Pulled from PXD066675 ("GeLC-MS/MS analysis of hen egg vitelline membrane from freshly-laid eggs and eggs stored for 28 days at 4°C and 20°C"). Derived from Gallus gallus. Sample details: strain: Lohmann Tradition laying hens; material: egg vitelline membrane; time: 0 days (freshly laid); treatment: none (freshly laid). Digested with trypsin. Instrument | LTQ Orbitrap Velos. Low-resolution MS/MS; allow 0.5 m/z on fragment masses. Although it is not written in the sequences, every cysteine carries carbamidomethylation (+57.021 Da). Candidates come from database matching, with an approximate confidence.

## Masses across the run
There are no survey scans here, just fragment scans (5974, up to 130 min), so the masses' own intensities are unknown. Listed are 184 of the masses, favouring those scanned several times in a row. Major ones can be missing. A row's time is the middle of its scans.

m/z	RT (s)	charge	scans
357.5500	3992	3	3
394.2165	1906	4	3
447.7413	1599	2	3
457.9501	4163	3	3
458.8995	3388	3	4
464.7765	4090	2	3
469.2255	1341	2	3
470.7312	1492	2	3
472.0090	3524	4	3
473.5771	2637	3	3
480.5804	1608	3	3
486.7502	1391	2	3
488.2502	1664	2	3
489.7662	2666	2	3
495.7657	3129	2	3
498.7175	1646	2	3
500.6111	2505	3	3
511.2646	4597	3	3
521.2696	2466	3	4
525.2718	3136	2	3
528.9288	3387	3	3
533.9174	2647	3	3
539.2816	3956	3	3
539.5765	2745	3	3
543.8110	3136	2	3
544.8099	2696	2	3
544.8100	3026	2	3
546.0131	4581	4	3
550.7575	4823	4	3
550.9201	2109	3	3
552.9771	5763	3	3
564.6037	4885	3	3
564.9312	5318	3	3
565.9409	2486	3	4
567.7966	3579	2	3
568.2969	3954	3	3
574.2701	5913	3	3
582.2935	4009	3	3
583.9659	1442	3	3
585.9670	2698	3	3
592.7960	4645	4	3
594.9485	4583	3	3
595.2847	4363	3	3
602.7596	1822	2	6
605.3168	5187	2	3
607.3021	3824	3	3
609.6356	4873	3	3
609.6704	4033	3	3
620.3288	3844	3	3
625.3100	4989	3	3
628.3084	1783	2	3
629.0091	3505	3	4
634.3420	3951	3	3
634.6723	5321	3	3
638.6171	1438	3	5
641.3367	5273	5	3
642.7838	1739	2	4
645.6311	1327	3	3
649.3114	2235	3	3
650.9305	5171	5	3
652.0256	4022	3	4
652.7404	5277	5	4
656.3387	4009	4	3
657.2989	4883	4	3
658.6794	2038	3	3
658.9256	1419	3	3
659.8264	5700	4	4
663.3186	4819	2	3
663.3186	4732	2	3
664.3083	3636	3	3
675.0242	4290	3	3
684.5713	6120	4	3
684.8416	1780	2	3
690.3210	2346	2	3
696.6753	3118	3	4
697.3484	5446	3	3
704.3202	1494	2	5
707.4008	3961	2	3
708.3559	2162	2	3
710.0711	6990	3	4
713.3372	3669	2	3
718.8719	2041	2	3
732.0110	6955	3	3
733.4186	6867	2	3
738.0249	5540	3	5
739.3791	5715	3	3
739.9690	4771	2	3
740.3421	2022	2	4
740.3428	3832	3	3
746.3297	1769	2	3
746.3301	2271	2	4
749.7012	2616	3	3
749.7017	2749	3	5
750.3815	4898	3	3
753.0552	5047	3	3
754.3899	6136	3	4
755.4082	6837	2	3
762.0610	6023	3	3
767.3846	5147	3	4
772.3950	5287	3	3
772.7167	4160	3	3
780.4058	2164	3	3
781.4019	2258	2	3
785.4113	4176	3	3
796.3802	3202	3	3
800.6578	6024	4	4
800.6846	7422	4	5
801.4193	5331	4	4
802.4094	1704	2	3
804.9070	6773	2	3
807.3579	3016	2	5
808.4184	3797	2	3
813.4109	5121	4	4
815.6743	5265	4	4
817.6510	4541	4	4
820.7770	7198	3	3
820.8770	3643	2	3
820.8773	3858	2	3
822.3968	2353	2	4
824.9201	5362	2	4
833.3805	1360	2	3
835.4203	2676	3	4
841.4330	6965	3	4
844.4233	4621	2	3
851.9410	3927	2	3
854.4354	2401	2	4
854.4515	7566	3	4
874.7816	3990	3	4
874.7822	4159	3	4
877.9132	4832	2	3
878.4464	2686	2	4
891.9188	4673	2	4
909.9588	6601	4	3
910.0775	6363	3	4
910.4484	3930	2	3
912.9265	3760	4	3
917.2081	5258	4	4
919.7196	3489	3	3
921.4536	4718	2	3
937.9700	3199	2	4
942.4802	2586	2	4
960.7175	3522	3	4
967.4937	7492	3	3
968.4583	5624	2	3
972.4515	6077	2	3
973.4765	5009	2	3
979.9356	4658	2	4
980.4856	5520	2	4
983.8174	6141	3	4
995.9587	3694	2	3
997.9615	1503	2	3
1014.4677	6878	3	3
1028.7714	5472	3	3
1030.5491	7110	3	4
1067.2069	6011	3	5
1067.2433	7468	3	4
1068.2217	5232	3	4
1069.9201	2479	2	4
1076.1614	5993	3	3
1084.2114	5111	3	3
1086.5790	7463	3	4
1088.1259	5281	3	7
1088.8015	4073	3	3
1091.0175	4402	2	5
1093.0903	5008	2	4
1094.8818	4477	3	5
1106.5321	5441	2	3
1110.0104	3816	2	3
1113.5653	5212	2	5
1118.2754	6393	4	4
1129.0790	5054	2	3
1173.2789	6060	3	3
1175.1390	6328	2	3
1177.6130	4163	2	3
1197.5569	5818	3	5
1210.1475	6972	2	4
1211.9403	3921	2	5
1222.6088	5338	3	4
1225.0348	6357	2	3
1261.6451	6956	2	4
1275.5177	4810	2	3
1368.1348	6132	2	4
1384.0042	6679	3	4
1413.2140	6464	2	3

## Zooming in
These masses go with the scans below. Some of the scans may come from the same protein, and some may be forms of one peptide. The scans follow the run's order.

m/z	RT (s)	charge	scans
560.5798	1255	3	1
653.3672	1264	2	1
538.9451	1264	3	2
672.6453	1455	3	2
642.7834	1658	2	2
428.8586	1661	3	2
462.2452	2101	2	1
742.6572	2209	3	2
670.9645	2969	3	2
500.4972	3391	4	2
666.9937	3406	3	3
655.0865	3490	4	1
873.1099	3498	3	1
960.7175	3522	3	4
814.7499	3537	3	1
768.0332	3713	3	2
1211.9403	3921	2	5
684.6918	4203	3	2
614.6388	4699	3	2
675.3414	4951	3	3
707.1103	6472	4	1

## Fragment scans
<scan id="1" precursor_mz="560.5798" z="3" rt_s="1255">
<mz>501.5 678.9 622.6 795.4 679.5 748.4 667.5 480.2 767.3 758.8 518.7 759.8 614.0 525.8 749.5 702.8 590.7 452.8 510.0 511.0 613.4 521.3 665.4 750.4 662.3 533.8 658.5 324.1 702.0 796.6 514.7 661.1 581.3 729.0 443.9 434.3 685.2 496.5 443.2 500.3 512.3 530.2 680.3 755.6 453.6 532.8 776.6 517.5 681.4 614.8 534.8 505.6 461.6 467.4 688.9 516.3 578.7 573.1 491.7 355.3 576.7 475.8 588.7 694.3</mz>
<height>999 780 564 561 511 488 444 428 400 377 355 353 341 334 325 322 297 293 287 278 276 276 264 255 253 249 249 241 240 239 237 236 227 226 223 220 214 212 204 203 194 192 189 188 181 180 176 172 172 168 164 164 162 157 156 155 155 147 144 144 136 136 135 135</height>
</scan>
Best hit: RYCLSDHSCPGAEK [99%]
Protein: WAP four-disulfide core domain 2 (WFDC2, A0A8V0YTD7)
Peak labels: b6 = 795.4; y7 = 748.4; b11++ = 667.5; b3 = 480.2; b13++ = 767.3; b12++ = 702.8; b5-H2O = 662.3; b6 13C = 796.6; y8++ = 443.2

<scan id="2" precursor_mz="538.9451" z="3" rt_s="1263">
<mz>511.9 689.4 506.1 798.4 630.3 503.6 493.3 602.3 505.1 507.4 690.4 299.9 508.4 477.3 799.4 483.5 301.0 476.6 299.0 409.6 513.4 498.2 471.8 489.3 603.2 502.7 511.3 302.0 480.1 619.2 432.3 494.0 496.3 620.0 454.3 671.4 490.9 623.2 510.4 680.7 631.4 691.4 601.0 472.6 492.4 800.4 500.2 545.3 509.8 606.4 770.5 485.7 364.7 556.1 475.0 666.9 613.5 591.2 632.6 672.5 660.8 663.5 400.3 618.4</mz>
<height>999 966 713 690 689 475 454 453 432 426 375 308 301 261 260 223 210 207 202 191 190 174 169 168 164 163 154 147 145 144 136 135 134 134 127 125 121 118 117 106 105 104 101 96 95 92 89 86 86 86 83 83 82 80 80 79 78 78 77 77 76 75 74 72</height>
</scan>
Best hit: CLRAEPAKSGLCPR [99%]
Protein: WAP four-disulfide core domain 2 (WFDC2, A0A8V0YTD7)
Peak labels: y6 = 689.4; b7 = 798.4; b5 = 630.3; y9++ = 493.3; y5 = 602.3; b9++ = 507.4; y6 13C = 690.4; b7 13C = 799.4; y7++ = 409.6; y5 13C = 603.2; y3 = 432.3; y12++ or y6-H2O = 671.4; b5 13C = 631.4; y4 = 545.3

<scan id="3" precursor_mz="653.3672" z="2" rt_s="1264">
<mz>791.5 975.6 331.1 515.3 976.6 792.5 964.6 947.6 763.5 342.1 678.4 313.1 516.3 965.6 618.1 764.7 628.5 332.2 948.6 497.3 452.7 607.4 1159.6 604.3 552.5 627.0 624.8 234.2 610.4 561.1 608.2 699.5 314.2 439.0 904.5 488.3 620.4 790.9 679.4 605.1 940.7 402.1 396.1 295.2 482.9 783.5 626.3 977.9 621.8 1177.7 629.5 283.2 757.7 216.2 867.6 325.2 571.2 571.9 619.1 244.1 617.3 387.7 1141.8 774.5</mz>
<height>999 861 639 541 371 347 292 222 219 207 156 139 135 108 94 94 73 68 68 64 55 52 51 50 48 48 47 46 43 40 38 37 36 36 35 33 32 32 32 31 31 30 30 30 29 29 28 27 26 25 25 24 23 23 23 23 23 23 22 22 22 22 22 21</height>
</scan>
Best hit: GQRPPAALP(+15.99)APSK [90%]
Protein: WAP four-disulfide core domain 2 (WFDC2, A0A8V0YTD7)
Peak labels: b8 = 791.5; b10 = 975.6; y3 = 331.1; y5 = 515.3; b10 13C = 976.6; b8 13C = 792.5; y10 = 964.6; y10-NH3 or a10 = 947.6; a8 = 763.5; b3 = 342.1; b7 = 678.4; y3-H2O = 313.1; y5 13C = 516.3; y10 13C = 965.6; y6 = 628.5; y5-H2O = 497.3; b6 = 607.4; b12 = 1159.6; y2 = 234.2; y6-H2O = 610.4; y7 = 699.5; b9 = 904.5; b7 13C = 679.4; y4 = 402.1; y6 13C = 629.5; y2-H2O = 216.2; y9 = 867.6; b3-NH3 = 325.2; b8-NH3 = 774.5

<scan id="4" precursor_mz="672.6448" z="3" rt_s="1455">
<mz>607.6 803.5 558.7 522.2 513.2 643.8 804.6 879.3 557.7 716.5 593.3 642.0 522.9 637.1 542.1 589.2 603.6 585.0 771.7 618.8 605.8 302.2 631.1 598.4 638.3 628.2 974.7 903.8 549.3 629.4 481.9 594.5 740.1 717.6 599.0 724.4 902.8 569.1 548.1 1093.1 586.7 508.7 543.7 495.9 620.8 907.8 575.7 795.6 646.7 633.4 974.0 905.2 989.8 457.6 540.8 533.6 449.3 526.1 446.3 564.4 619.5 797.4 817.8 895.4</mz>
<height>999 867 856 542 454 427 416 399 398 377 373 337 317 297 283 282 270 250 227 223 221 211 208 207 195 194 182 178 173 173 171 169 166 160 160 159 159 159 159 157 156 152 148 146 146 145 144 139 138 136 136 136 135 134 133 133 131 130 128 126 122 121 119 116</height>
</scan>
Best hit: HNGHYGETM(+15.99)AVSLQVDGGK [90%]
Protein: Polymeric immunoglobulin receptor (PIGR, A0A8V1ACV0)
Peak labels: b11++ = 607.6; y8 = 803.5; b9++ = 522.2; y8 13C = 804.6; b10++ = 557.7; y7 = 716.5; b12-H2O++ = 642.0; b14++ = 771.7; y7 13C = 717.6; b4 = 446.3

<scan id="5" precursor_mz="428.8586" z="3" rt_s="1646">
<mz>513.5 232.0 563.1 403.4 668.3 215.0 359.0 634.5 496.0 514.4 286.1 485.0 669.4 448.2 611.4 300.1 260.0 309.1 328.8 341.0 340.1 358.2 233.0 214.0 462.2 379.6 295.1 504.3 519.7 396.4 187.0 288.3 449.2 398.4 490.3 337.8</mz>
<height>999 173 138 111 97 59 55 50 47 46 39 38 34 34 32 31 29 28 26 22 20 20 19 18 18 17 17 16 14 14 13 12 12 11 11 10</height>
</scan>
Best hit: CVGYHGYCIR [99%]
Protein: Gallinacin-11 (GAL11, Q6IV20)
Peak labels: y8++ = 513.5; a2 = 232.0; y9++ = 563.1; y6++ = 403.4; y5 = 668.3; y7++ = 485.0; y5 13C = 669.4; y3 = 448.2; y4 = 611.4; b2 = 260.0; b5++ = 309.1; b6-H2O++ = 328.8; y3 13C = 449.2

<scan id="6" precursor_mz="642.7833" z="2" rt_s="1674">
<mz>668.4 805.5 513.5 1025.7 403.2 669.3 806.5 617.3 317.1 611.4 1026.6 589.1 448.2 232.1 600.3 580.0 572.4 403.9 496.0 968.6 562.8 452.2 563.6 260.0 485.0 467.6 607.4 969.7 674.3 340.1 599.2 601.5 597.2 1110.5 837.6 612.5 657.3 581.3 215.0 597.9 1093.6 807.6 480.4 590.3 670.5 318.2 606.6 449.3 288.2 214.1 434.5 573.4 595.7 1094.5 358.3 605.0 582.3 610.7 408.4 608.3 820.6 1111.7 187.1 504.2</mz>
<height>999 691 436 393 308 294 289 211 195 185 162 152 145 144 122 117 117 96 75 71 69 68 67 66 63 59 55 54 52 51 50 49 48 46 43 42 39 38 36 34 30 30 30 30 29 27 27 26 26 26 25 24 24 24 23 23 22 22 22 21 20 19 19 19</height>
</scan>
The same neutral mass as scan 5, at another charge and at about the same time. Shared peaks include scan 5's b2, y3, y4, y5, y6++ and y8++.
Best hit: CVGYHGYCIR [99%]
Protein: Gallinacin-11 (GAL11, Q6IV20)
Peak labels: y5 = 668.4; y6 = 805.5; y8++ = 513.5; y8 = 1025.7; y6++ = 403.2; y5 13C = 669.3; y6 13C = 806.5; b5 = 617.3; b3 = 317.1; y4 = 611.4; y8 13C = 1026.6; y3 = 448.2; a2 = 232.1; y7 = 968.6; a4 = 452.2; b2 = 260.0; y7 13C = 969.7; b6 = 674.3; b5-H2O = 599.2; b9 = 1110.5; y4 13C = 612.5; b4 = 480.4; y3 13C = 449.3; y2 = 288.2; b9 13C = 1111.7

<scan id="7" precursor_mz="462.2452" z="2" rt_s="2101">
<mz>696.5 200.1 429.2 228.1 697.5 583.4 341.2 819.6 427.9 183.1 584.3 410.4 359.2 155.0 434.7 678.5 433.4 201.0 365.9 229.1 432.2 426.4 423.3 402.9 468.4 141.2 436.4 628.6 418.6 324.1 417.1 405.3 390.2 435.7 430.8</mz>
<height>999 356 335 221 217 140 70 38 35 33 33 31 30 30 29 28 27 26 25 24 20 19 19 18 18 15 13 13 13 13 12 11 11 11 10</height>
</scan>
Best hit: NIIDTYGK [99%]
Protein: Polymeric immunoglobulin receptor (PIGR, A0A8V1ACV0)
Peak labels: y6 = 696.5; a2 = 200.1; b2 = 228.1; y6 13C = 697.5; y5 = 583.4; b3 = 341.2; y5 13C = 584.3; y6-H2O = 678.5

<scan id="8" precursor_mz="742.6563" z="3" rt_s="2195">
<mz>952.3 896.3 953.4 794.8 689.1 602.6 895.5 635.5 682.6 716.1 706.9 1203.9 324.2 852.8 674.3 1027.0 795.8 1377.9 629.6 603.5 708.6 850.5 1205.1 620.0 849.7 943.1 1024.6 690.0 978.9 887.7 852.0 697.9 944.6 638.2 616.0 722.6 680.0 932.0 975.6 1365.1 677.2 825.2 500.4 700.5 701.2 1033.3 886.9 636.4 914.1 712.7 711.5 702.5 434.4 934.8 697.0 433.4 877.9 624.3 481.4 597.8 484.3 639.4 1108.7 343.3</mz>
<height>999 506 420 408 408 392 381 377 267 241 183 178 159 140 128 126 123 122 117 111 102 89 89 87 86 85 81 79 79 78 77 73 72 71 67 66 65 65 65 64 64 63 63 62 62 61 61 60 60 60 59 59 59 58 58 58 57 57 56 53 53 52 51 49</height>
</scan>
Best hit: YCLSDHSCPGAEKCCLLR [90%]
Protein: WAP four-disulfide core domain 2 (WFDC2, A0A8V0YTD7)
Peak labels: y16++ = 952.3; y13++ = 794.8; y10++ = 602.6; y15++ = 895.5; y16+++ = 635.5; y11++ = 682.6; y10 = 1203.9; b2 = 324.2; b12 = 1377.9; y10 13C = 1205.1; y6 = 849.7; y16-H2O++ = 943.1; y7 = 978.9

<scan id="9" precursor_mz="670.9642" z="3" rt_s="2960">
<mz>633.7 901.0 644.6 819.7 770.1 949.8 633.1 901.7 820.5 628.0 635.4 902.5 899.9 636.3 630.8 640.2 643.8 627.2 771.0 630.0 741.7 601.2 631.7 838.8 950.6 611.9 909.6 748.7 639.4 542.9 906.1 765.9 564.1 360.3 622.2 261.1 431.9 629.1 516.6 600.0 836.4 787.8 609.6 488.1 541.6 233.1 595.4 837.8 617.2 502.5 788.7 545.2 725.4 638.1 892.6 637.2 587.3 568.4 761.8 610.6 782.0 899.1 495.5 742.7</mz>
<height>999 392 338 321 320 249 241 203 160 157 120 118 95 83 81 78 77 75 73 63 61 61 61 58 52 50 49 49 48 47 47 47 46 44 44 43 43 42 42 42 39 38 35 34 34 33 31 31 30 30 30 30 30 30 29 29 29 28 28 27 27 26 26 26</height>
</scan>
Best hit: IPYVGCFHGANETTCER [99%]
Protein: HEP21 secreted LY6/PLAUR domain containing, MHCB region (HEP21, E6N1V2)
Peak labels: y16+++ = 633.7; y15++ = 901.0; y14++ = 819.7; y13++ = 770.1; y16++ = 949.8

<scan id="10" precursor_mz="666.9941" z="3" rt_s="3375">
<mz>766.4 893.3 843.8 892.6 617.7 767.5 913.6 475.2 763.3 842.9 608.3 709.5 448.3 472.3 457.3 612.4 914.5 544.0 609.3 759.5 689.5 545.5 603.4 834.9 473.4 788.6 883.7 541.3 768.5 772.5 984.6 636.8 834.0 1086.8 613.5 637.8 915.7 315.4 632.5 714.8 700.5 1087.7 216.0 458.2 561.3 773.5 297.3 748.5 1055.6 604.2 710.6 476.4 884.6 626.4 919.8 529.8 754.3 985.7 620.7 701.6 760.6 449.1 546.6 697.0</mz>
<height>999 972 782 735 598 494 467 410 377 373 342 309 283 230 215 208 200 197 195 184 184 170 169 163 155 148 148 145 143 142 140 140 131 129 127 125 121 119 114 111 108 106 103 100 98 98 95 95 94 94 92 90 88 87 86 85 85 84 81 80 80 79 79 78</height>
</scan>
Best hit: SKVCPKPFAAFGTCSWR [99%]
Protein: Gallinacin-11 (GAL11, Q6IV20)
Peak labels: y6 = 766.4; y15++ = 892.6; b11++ = 617.7; y6 13C = 767.5; y7 = 913.6; b4 = 475.2; y13++ = 763.3; y14++ = 842.9; y4 = 608.3; y5 = 709.5; y3 = 448.3; b4-H2O or y7++ = 457.3; y7 13C = 914.5; b10++ = 544.0; y8 = 984.6; b10 = 1086.8; b3 = 315.4; y12++ = 714.8; b6 = 700.5; b10 13C = 1087.7; b3-H2O = 297.3; y9 = 1055.6; y5 13C = 710.6; b4 13C = 476.4; y8 13C = 985.7

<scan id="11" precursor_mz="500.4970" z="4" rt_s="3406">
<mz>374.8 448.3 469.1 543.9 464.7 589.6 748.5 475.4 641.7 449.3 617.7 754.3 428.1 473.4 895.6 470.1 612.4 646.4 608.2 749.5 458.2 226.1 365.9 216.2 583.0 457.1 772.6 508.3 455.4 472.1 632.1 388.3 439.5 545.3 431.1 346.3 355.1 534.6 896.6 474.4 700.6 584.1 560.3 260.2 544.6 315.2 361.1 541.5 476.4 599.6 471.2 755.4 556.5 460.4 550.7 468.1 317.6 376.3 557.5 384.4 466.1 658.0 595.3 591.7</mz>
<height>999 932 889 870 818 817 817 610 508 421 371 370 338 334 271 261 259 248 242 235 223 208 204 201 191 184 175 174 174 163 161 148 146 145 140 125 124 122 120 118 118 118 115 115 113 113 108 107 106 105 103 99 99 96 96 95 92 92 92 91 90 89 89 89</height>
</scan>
Same neutral mass as scan 10, at another charge. The peaks in common include scan 10's b3, b4, b6, b10++, b11++, y3 and y4.
Best hit: SKVCPKPFAAFGTCSWR [99%]
Protein: Gallinacin-11 (GAL11, Q6IV20)
Peak labels: y3 = 448.3; b10++ = 543.9; b4 = 475.4; b11++ = 617.7; y4 = 608.2; b2 = 216.2; b9++ = 508.3; b6 = 700.6; b3 = 315.2; y2 = 361.1; b4 13C = 476.4

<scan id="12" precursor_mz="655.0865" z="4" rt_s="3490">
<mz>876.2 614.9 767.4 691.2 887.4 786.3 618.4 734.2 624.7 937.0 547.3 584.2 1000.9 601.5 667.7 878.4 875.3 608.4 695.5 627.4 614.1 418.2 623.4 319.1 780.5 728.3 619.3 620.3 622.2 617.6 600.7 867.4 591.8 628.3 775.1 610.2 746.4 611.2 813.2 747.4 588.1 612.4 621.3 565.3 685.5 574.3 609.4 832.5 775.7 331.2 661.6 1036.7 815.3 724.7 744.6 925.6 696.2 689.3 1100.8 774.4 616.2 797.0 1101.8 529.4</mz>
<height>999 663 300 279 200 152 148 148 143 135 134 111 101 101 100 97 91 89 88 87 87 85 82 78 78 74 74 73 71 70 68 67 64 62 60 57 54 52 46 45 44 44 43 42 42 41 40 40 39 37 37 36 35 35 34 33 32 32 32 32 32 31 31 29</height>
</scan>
Best hit: ELKIVEGECGLTGKEEVQAEVGSR [99%]
Protein: Polymeric immunoglobulin receptor (PIGR, A0A8V1ACV0)
Peak labels: b11++ = 614.9; b21+++ = 767.4; b19+++ = 691.2; b16++ = 887.4; b22+++ = 786.3; y6 = 618.4; b20+++ = 734.2; b17+++ = 624.7; y5 = 547.3; b18++ = 1000.9; b18+++ = 667.7; y13++ or b6-NH3 = 695.5; y4 = 418.2; y3 = 319.1; y6 13C = 619.3; y7 = 746.4

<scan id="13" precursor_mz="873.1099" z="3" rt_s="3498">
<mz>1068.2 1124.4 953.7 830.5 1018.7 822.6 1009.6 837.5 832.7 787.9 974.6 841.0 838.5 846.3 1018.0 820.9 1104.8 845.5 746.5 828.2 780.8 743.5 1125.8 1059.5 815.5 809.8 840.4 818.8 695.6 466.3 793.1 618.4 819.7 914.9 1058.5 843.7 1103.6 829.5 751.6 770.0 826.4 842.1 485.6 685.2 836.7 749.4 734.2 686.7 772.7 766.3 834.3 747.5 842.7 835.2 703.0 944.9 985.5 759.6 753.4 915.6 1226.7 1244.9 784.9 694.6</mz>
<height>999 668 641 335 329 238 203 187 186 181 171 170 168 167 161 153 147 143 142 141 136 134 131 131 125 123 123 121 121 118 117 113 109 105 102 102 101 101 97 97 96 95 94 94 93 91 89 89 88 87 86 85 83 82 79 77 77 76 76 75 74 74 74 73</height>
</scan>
Best hit: ELKIVEGECGLTGKEEVQAEVGSR [99%]
Protein: Polymeric immunoglobulin receptor (PIGR, A0A8V1ACV0)
Peak labels: y21++ = 1124.4; y18++ = 953.7; y23+++ = 830.5; b15++ = 822.6; y9 = 974.6; y19++ = 1018.0; y8 = 845.5; y7 = 746.5; y13++ = 695.6; b4-H2O = 466.3; y6 = 618.4; b9 = 1058.5; y10 = 1103.6; y7 13C = 747.5; y23++ = 1244.9

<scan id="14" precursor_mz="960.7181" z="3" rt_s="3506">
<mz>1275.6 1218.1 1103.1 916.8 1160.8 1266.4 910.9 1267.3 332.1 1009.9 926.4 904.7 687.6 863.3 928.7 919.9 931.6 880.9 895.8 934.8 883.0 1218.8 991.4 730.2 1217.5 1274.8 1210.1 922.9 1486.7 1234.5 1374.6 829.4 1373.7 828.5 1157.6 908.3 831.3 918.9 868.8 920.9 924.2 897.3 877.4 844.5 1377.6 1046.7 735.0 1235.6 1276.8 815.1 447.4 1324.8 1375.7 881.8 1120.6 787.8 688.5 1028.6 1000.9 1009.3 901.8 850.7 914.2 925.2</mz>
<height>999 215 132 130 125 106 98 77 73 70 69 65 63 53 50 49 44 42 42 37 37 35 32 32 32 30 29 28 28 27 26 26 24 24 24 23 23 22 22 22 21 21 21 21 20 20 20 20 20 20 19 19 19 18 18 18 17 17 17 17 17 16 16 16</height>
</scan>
Best hit: LTSRYSCCETDLCNEKWDDDPTD [99%]
Protein: HEP21 secreted LY6/PLAUR domain containing, MHCB region (HEP21, E6N1V2)
Peak labels: b22+++ = 916.8; b20-H2O++ or b20-NH3++ = 1266.4; y3 = 332.1; b11++ = 687.6; y7 = 863.3; b14++ = 880.9; y8 = 991.4; b12 = 1486.7; y10 = 1234.5; b11 = 1373.7; b9 = 1157.6; y10 13C = 1235.6

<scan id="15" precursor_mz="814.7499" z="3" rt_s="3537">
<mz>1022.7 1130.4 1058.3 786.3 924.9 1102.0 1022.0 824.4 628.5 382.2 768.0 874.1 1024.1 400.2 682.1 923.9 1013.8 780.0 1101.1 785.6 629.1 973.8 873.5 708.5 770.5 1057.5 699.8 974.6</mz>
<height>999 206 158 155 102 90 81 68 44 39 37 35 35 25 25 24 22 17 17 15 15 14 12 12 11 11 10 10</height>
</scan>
Best hit: AP(+15.99)GSAPVTVIYDNTNRPSNIPSR [40%]
Protein: Ig-like domain-containing protein (A0A8V0ZZJ1), if the peptide is right
Peak labels: y18++ = 1022.0; y14++ = 824.4; y11++ = 628.5; b5-H2O = 382.2; b5 = 400.2; y18+++ = 682.1; y16++ = 923.9

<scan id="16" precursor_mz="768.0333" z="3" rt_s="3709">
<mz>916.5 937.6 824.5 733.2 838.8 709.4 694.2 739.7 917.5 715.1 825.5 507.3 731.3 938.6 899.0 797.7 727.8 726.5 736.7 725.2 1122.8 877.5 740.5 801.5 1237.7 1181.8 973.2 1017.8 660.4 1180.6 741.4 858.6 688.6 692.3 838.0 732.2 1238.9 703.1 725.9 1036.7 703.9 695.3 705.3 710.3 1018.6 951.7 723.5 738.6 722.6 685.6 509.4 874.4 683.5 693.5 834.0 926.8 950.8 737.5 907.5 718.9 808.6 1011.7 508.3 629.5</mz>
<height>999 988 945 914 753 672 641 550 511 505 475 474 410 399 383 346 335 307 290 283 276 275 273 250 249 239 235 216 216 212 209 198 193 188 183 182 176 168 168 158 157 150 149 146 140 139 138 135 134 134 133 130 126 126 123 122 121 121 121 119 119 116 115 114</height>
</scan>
Best hit: SGCRNIIDTYGKIDSDFQGR [99%]
Protein: Polymeric immunoglobulin receptor (PIGR, A0A8V1ACV0)
Peak labels: b8 = 916.5; y8 = 937.6; y7 = 824.5; y6 = 709.4; y12++ = 694.2; b8 13C = 917.5; y7 13C = 825.5; y4 = 507.3; y8 13C = 938.6; b14++ = 797.7; b7 = 801.5; b11 = 1237.7; a6 = 660.4; b10 = 1180.6; b11 13C = 1238.9; y6 13C = 710.3; b9++ = 509.4; b12++ = 683.5; y4 13C = 508.3

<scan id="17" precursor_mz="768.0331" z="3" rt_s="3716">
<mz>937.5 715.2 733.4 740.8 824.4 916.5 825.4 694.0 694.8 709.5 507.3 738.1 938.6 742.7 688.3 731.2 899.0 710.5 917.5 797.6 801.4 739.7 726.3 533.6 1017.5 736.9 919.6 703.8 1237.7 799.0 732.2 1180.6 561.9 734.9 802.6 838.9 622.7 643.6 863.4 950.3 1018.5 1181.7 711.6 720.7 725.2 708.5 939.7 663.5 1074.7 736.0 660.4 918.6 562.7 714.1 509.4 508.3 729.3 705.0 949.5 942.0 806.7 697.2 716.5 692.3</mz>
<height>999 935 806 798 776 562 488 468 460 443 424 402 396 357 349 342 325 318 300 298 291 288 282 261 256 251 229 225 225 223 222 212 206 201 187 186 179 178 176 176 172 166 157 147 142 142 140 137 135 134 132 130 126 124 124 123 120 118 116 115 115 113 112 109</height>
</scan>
The same precursor as scan 16 and at about the same time. Recurring here: scan 16's b10, b11, b14++, y4, y6, y7, y8 and y12++.
Best hit: SGCRNIIDTYGKIDSDFQGR [99%]
Protein: Polymeric immunoglobulin receptor (PIGR, A0A8V1ACV0)
Peak labels: y8 = 937.5; y7 = 824.4; b8 = 916.5; y7 13C = 825.4; y12++ = 694.0; y6 = 709.5; y4 = 507.3; y8 13C = 938.6; b6 = 688.3; b8 13C = 917.5; b14++ = 797.6; b7 = 801.4; b9 = 1017.5; b11 = 1237.7; b10 = 1180.6; y10++ = 561.9; b7 13C = 802.6; y11++ = 643.6; b9 13C = 1018.5; b10 13C = 1181.7; b9++ = 509.4; y4 13C = 508.3

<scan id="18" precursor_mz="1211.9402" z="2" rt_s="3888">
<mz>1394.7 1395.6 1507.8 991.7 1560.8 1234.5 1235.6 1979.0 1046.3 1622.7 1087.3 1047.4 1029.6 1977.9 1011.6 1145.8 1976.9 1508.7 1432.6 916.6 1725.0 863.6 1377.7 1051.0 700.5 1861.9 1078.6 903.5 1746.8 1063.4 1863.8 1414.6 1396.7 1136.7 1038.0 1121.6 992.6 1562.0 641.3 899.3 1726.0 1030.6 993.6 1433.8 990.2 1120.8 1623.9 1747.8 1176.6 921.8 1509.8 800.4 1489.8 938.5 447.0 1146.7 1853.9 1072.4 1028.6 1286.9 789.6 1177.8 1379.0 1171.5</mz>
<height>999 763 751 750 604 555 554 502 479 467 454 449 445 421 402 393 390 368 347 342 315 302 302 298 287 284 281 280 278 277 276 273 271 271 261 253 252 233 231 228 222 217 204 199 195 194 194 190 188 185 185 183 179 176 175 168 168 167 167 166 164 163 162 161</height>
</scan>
Relative to scan 14, the neutral mass is about 457.27 Da lighter. Shared peaks include that scan's y7, y8 and y10. Shifted by that mass: scan 14's b9 to 700.5 (b5 here), b11 to 916.6 (b7 here), b12 to 1029.6 (b8 here).
Best hit: YSCCETDLCNEKWDDDPTD [99%]
Protein: HEP21 secreted LY6/PLAUR domain containing, MHCB region (HEP21, E6N1V2)
Peak labels: y11 = 1394.7; y11 13C = 1395.6; y12 = 1507.8; y8 = 991.7; b12 = 1560.8; y10 = 1234.5; y13 = 1622.7; y17++ = 1087.3; b8 = 1029.6; b15 13C = 1977.9; b8-H2O = 1011.6; b18++ = 1145.8; b15 = 1976.9; y12 13C = 1508.7; b11 = 1432.6; b7 = 916.6; y7 = 863.6; b5 = 700.5; b14 = 1861.9; b13 = 1746.8; b11-H2O = 1414.6; y18-H2O++ = 1121.6; y8 13C = 992.6; b8 13C = 1030.6; b11 13C = 1433.8; y9 = 1120.8; y13 13C = 1623.9; b13 13C = 1747.8; y12-H2O = 1489.8; b9-H2O = 1171.5

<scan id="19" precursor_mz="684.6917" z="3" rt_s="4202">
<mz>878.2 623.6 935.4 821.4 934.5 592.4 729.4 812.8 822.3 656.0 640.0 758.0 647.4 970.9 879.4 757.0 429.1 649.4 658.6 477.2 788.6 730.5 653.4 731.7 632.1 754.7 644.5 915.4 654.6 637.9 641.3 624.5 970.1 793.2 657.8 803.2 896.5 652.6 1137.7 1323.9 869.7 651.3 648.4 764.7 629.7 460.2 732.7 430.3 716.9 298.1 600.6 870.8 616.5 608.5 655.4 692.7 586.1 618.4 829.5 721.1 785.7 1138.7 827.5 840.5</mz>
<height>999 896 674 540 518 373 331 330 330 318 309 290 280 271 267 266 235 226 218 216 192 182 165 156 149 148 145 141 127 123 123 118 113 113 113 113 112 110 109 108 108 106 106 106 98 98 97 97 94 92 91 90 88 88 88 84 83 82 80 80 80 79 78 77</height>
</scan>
Best hit: LALLEERIAQWHDQSSR [99%]
Protein: Olfactomedin-like protein 3 (OLFML3, Q25C36)
Peak labels: y14++ = 878.2; y15+++ = 623.6; y13++ = 821.4; y15++ = 934.5; y5 = 592.4; y6 = 729.4; y16+++ = 647.4; y12++ = 757.0; y4 = 477.2; b13++ = 788.6; y6 13C = 730.5; b11-H2O++ = 653.4; y7 = 915.4; y16++ = 970.1; b10 = 1137.7; b11 = 1323.9; b6-H2O = 651.3; y4-NH3 = 460.2; y11++ = 692.7; b10 13C = 1138.7

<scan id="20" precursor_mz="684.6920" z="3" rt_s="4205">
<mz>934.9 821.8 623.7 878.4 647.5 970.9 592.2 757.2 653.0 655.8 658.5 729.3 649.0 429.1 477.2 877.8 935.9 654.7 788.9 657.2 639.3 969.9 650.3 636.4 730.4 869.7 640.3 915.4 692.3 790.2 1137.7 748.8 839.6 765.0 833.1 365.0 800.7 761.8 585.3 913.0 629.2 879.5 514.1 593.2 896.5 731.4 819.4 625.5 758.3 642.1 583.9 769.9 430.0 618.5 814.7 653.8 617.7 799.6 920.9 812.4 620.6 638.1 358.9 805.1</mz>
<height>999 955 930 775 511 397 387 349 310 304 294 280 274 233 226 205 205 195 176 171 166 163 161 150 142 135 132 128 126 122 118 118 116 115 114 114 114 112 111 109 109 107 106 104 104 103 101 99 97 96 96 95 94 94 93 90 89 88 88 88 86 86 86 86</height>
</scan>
The same precursor as scan 19 and at about the same time. The peaks in common include scan 19's y11++, y12++, y13++, y14++, y15++, y15+++, y16++ and y16+++.
Best hit: LALLEERIAQWHDQSSR [99%]
Protein: Olfactomedin-like protein 3 (OLFML3, Q25C36)
Peak labels: y15++ = 934.9; y13++ = 821.8; y15+++ = 623.7; y14++ = 878.4; y16+++ = 647.5; y5 = 592.2; y12++ = 757.2; y6 = 729.3; y4 = 477.2; y16++ = 969.9; y6 13C = 730.4; y7 = 915.4; y11++ = 692.3; b10 = 1137.7; y5 13C = 593.2

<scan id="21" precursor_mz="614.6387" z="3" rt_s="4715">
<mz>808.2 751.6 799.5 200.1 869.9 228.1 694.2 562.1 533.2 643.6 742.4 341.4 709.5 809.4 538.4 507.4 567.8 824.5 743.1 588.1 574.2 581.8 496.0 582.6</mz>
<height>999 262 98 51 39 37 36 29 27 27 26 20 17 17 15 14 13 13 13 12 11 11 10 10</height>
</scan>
Compared with scan 17, the neutral mass is about 460.18 Da lighter. The peaks in common include scan 17's y4, y7, y10++, y11++ and y12++. Moved by the same mass: that scan's b7 to 341.4 (b3 here).
Best hit: NIIDTYGKIDSDFQGR [99%]
Protein: Polymeric immunoglobulin receptor (PIGR, A0A8V1ACV0)
Peak labels: y14++ = 808.2; y13++ = 751.6; y12++ = 694.2; y10++ = 562.1; y11++ = 643.6; b3 = 341.4; y4 = 507.4; y7 = 824.5

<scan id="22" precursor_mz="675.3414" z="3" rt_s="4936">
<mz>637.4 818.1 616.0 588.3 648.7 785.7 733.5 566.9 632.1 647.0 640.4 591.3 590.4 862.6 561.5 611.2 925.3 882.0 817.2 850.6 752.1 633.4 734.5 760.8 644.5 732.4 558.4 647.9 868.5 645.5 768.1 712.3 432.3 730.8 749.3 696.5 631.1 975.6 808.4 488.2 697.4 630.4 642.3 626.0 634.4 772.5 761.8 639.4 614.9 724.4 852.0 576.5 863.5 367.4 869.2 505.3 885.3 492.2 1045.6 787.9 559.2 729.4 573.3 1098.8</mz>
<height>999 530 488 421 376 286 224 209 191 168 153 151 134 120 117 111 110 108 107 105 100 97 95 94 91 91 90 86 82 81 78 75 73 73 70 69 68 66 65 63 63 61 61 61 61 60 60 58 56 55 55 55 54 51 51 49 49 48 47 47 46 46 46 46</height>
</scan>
Best hit: DFKNQVLGM(+15.99)LETAEKER [99%]
Protein: Olfactomedin-like protein 3 (OLFML3, Q25C36)
Peak labels: y16+++ or b11-H2O++ = 637.4; y15+++ = 588.3; y6 = 733.5; y11++ = 647.0; y10++ = 590.4; y7 = 862.6; y4 = 561.5; b5 = 633.4; y6 13C = 734.5; y13++ = 760.8; b6 or b13++ = 732.4; y12++ = 696.5; y8 = 975.6; y7 13C = 863.5; b4 = 505.3

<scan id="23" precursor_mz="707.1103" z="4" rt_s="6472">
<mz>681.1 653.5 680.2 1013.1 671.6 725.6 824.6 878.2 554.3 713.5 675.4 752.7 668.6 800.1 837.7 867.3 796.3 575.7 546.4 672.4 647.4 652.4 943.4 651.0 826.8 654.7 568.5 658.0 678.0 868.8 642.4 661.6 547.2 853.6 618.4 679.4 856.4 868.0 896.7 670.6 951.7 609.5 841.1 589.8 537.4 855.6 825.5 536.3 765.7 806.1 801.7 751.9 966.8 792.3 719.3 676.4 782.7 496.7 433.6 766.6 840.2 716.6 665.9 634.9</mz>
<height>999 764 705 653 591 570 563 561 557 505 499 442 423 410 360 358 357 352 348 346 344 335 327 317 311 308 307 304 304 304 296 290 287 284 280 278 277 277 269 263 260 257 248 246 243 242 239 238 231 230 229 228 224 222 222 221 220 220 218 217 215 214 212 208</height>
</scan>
Best hit: SRVQCVFDVSGTLPPEEASLVYFPK [90%]
Protein: Olfactomedin-like protein 3 (OLFML3, Q25C36)
Peak labels: y5 = 653.5; b13++ = 725.6; y15++ = 824.6; y4 = 554.3; y14++ = 796.3; b9++ = 546.4; y5 13C = 654.7; y7 = 853.6; b11++ = 618.4; y16++ = 868.0; b17++ = 951.7; b10++ = 589.8; y4-H2O = 536.3

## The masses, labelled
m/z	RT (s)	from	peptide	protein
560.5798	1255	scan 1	RYCLSDHSCPGAEK	WFDC2
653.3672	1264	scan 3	GQRPPAALP(+15.99)APSK	WFDC2
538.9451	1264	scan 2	CLRAEPAKSGLCPR	WFDC2
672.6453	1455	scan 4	HNGHYGETM(+15.99)AVSLQVDGGK	PIGR
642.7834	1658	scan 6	CVGYHGYCIR	GAL11
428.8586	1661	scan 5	CVGYHGYCIR	GAL11
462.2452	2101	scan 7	NIIDTYGK	PIGR
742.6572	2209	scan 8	YCLSDHSCPGAEKCCLLR	WFDC2
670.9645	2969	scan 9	IPYVGCFHGANETTCER	HEP21
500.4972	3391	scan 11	SKVCPKPFAAFGTCSWR	GAL11
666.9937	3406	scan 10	SKVCPKPFAAFGTCSWR	GAL11
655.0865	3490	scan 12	ELKIVEGECGLTGKEEVQAEVGSR	PIGR
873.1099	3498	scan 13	ELKIVEGECGLTGKEEVQAEVGSR	PIGR
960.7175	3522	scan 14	LTSRYSCCETDLCNEKWDDDPTD	HEP21
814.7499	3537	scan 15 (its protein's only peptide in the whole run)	AP(+15.99)GSAPVTVIYDNTNRPSNIPSR (only a guess)	Ig-like domain-containing protein (A0A8V0ZZJ1), if the peptide is right (rests on one peptide)
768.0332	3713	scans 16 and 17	SGCRNIIDTYGKIDSDFQGR	PIGR
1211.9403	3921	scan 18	YSCCETDLCNEKWDDDPTD	HEP21
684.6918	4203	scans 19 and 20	LALLEERIAQWHDQSSR	OLFML3
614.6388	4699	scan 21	NIIDTYGKIDSDFQGR	PIGR
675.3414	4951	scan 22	DFKNQVLGM(+15.99)LETAEKER	OLFML3
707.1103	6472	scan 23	SRVQCVFDVSGTLPPEEASLVYFPK	OLFML3

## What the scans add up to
- Scans 1, 2, 3 and 8: 4 peptides of WAP four-disulfide core domain 2 (WFDC2, A0A8V0YTD7). These scans cover residues 46-58, 75-93 and 134-147 of its 282 residues.
- Scans 4, 7, 12, 13, 16, 17 and 21: 5 peptides of Polymeric immunoglobulin receptor (PIGR, A0A8V1ACV0). These scans cover residues 192-211, 363-386 and 457-475 of its 661 residues.
- Scans 5, 6, 10 and 11: 2 peptides of Gallinacin-11 (GAL11, Q6IV20). These scans cover residues 30-56 of its 104 residues.
- Scans 9, 14 and 18: 3 peptides of HEP21 secreted LY6/PLAUR domain containing, MHCB region (HEP21, E6N1V2). These scans cover residues 29-45 and 85-107 of its 107 residues.
- Scans 19, 20, 22 and 23: 3 peptides of Olfactomedin-like protein 3 (OLFML3, Q25C36). These scans cover residues 32-48, 55-71 and 330-354 of its 392 residues.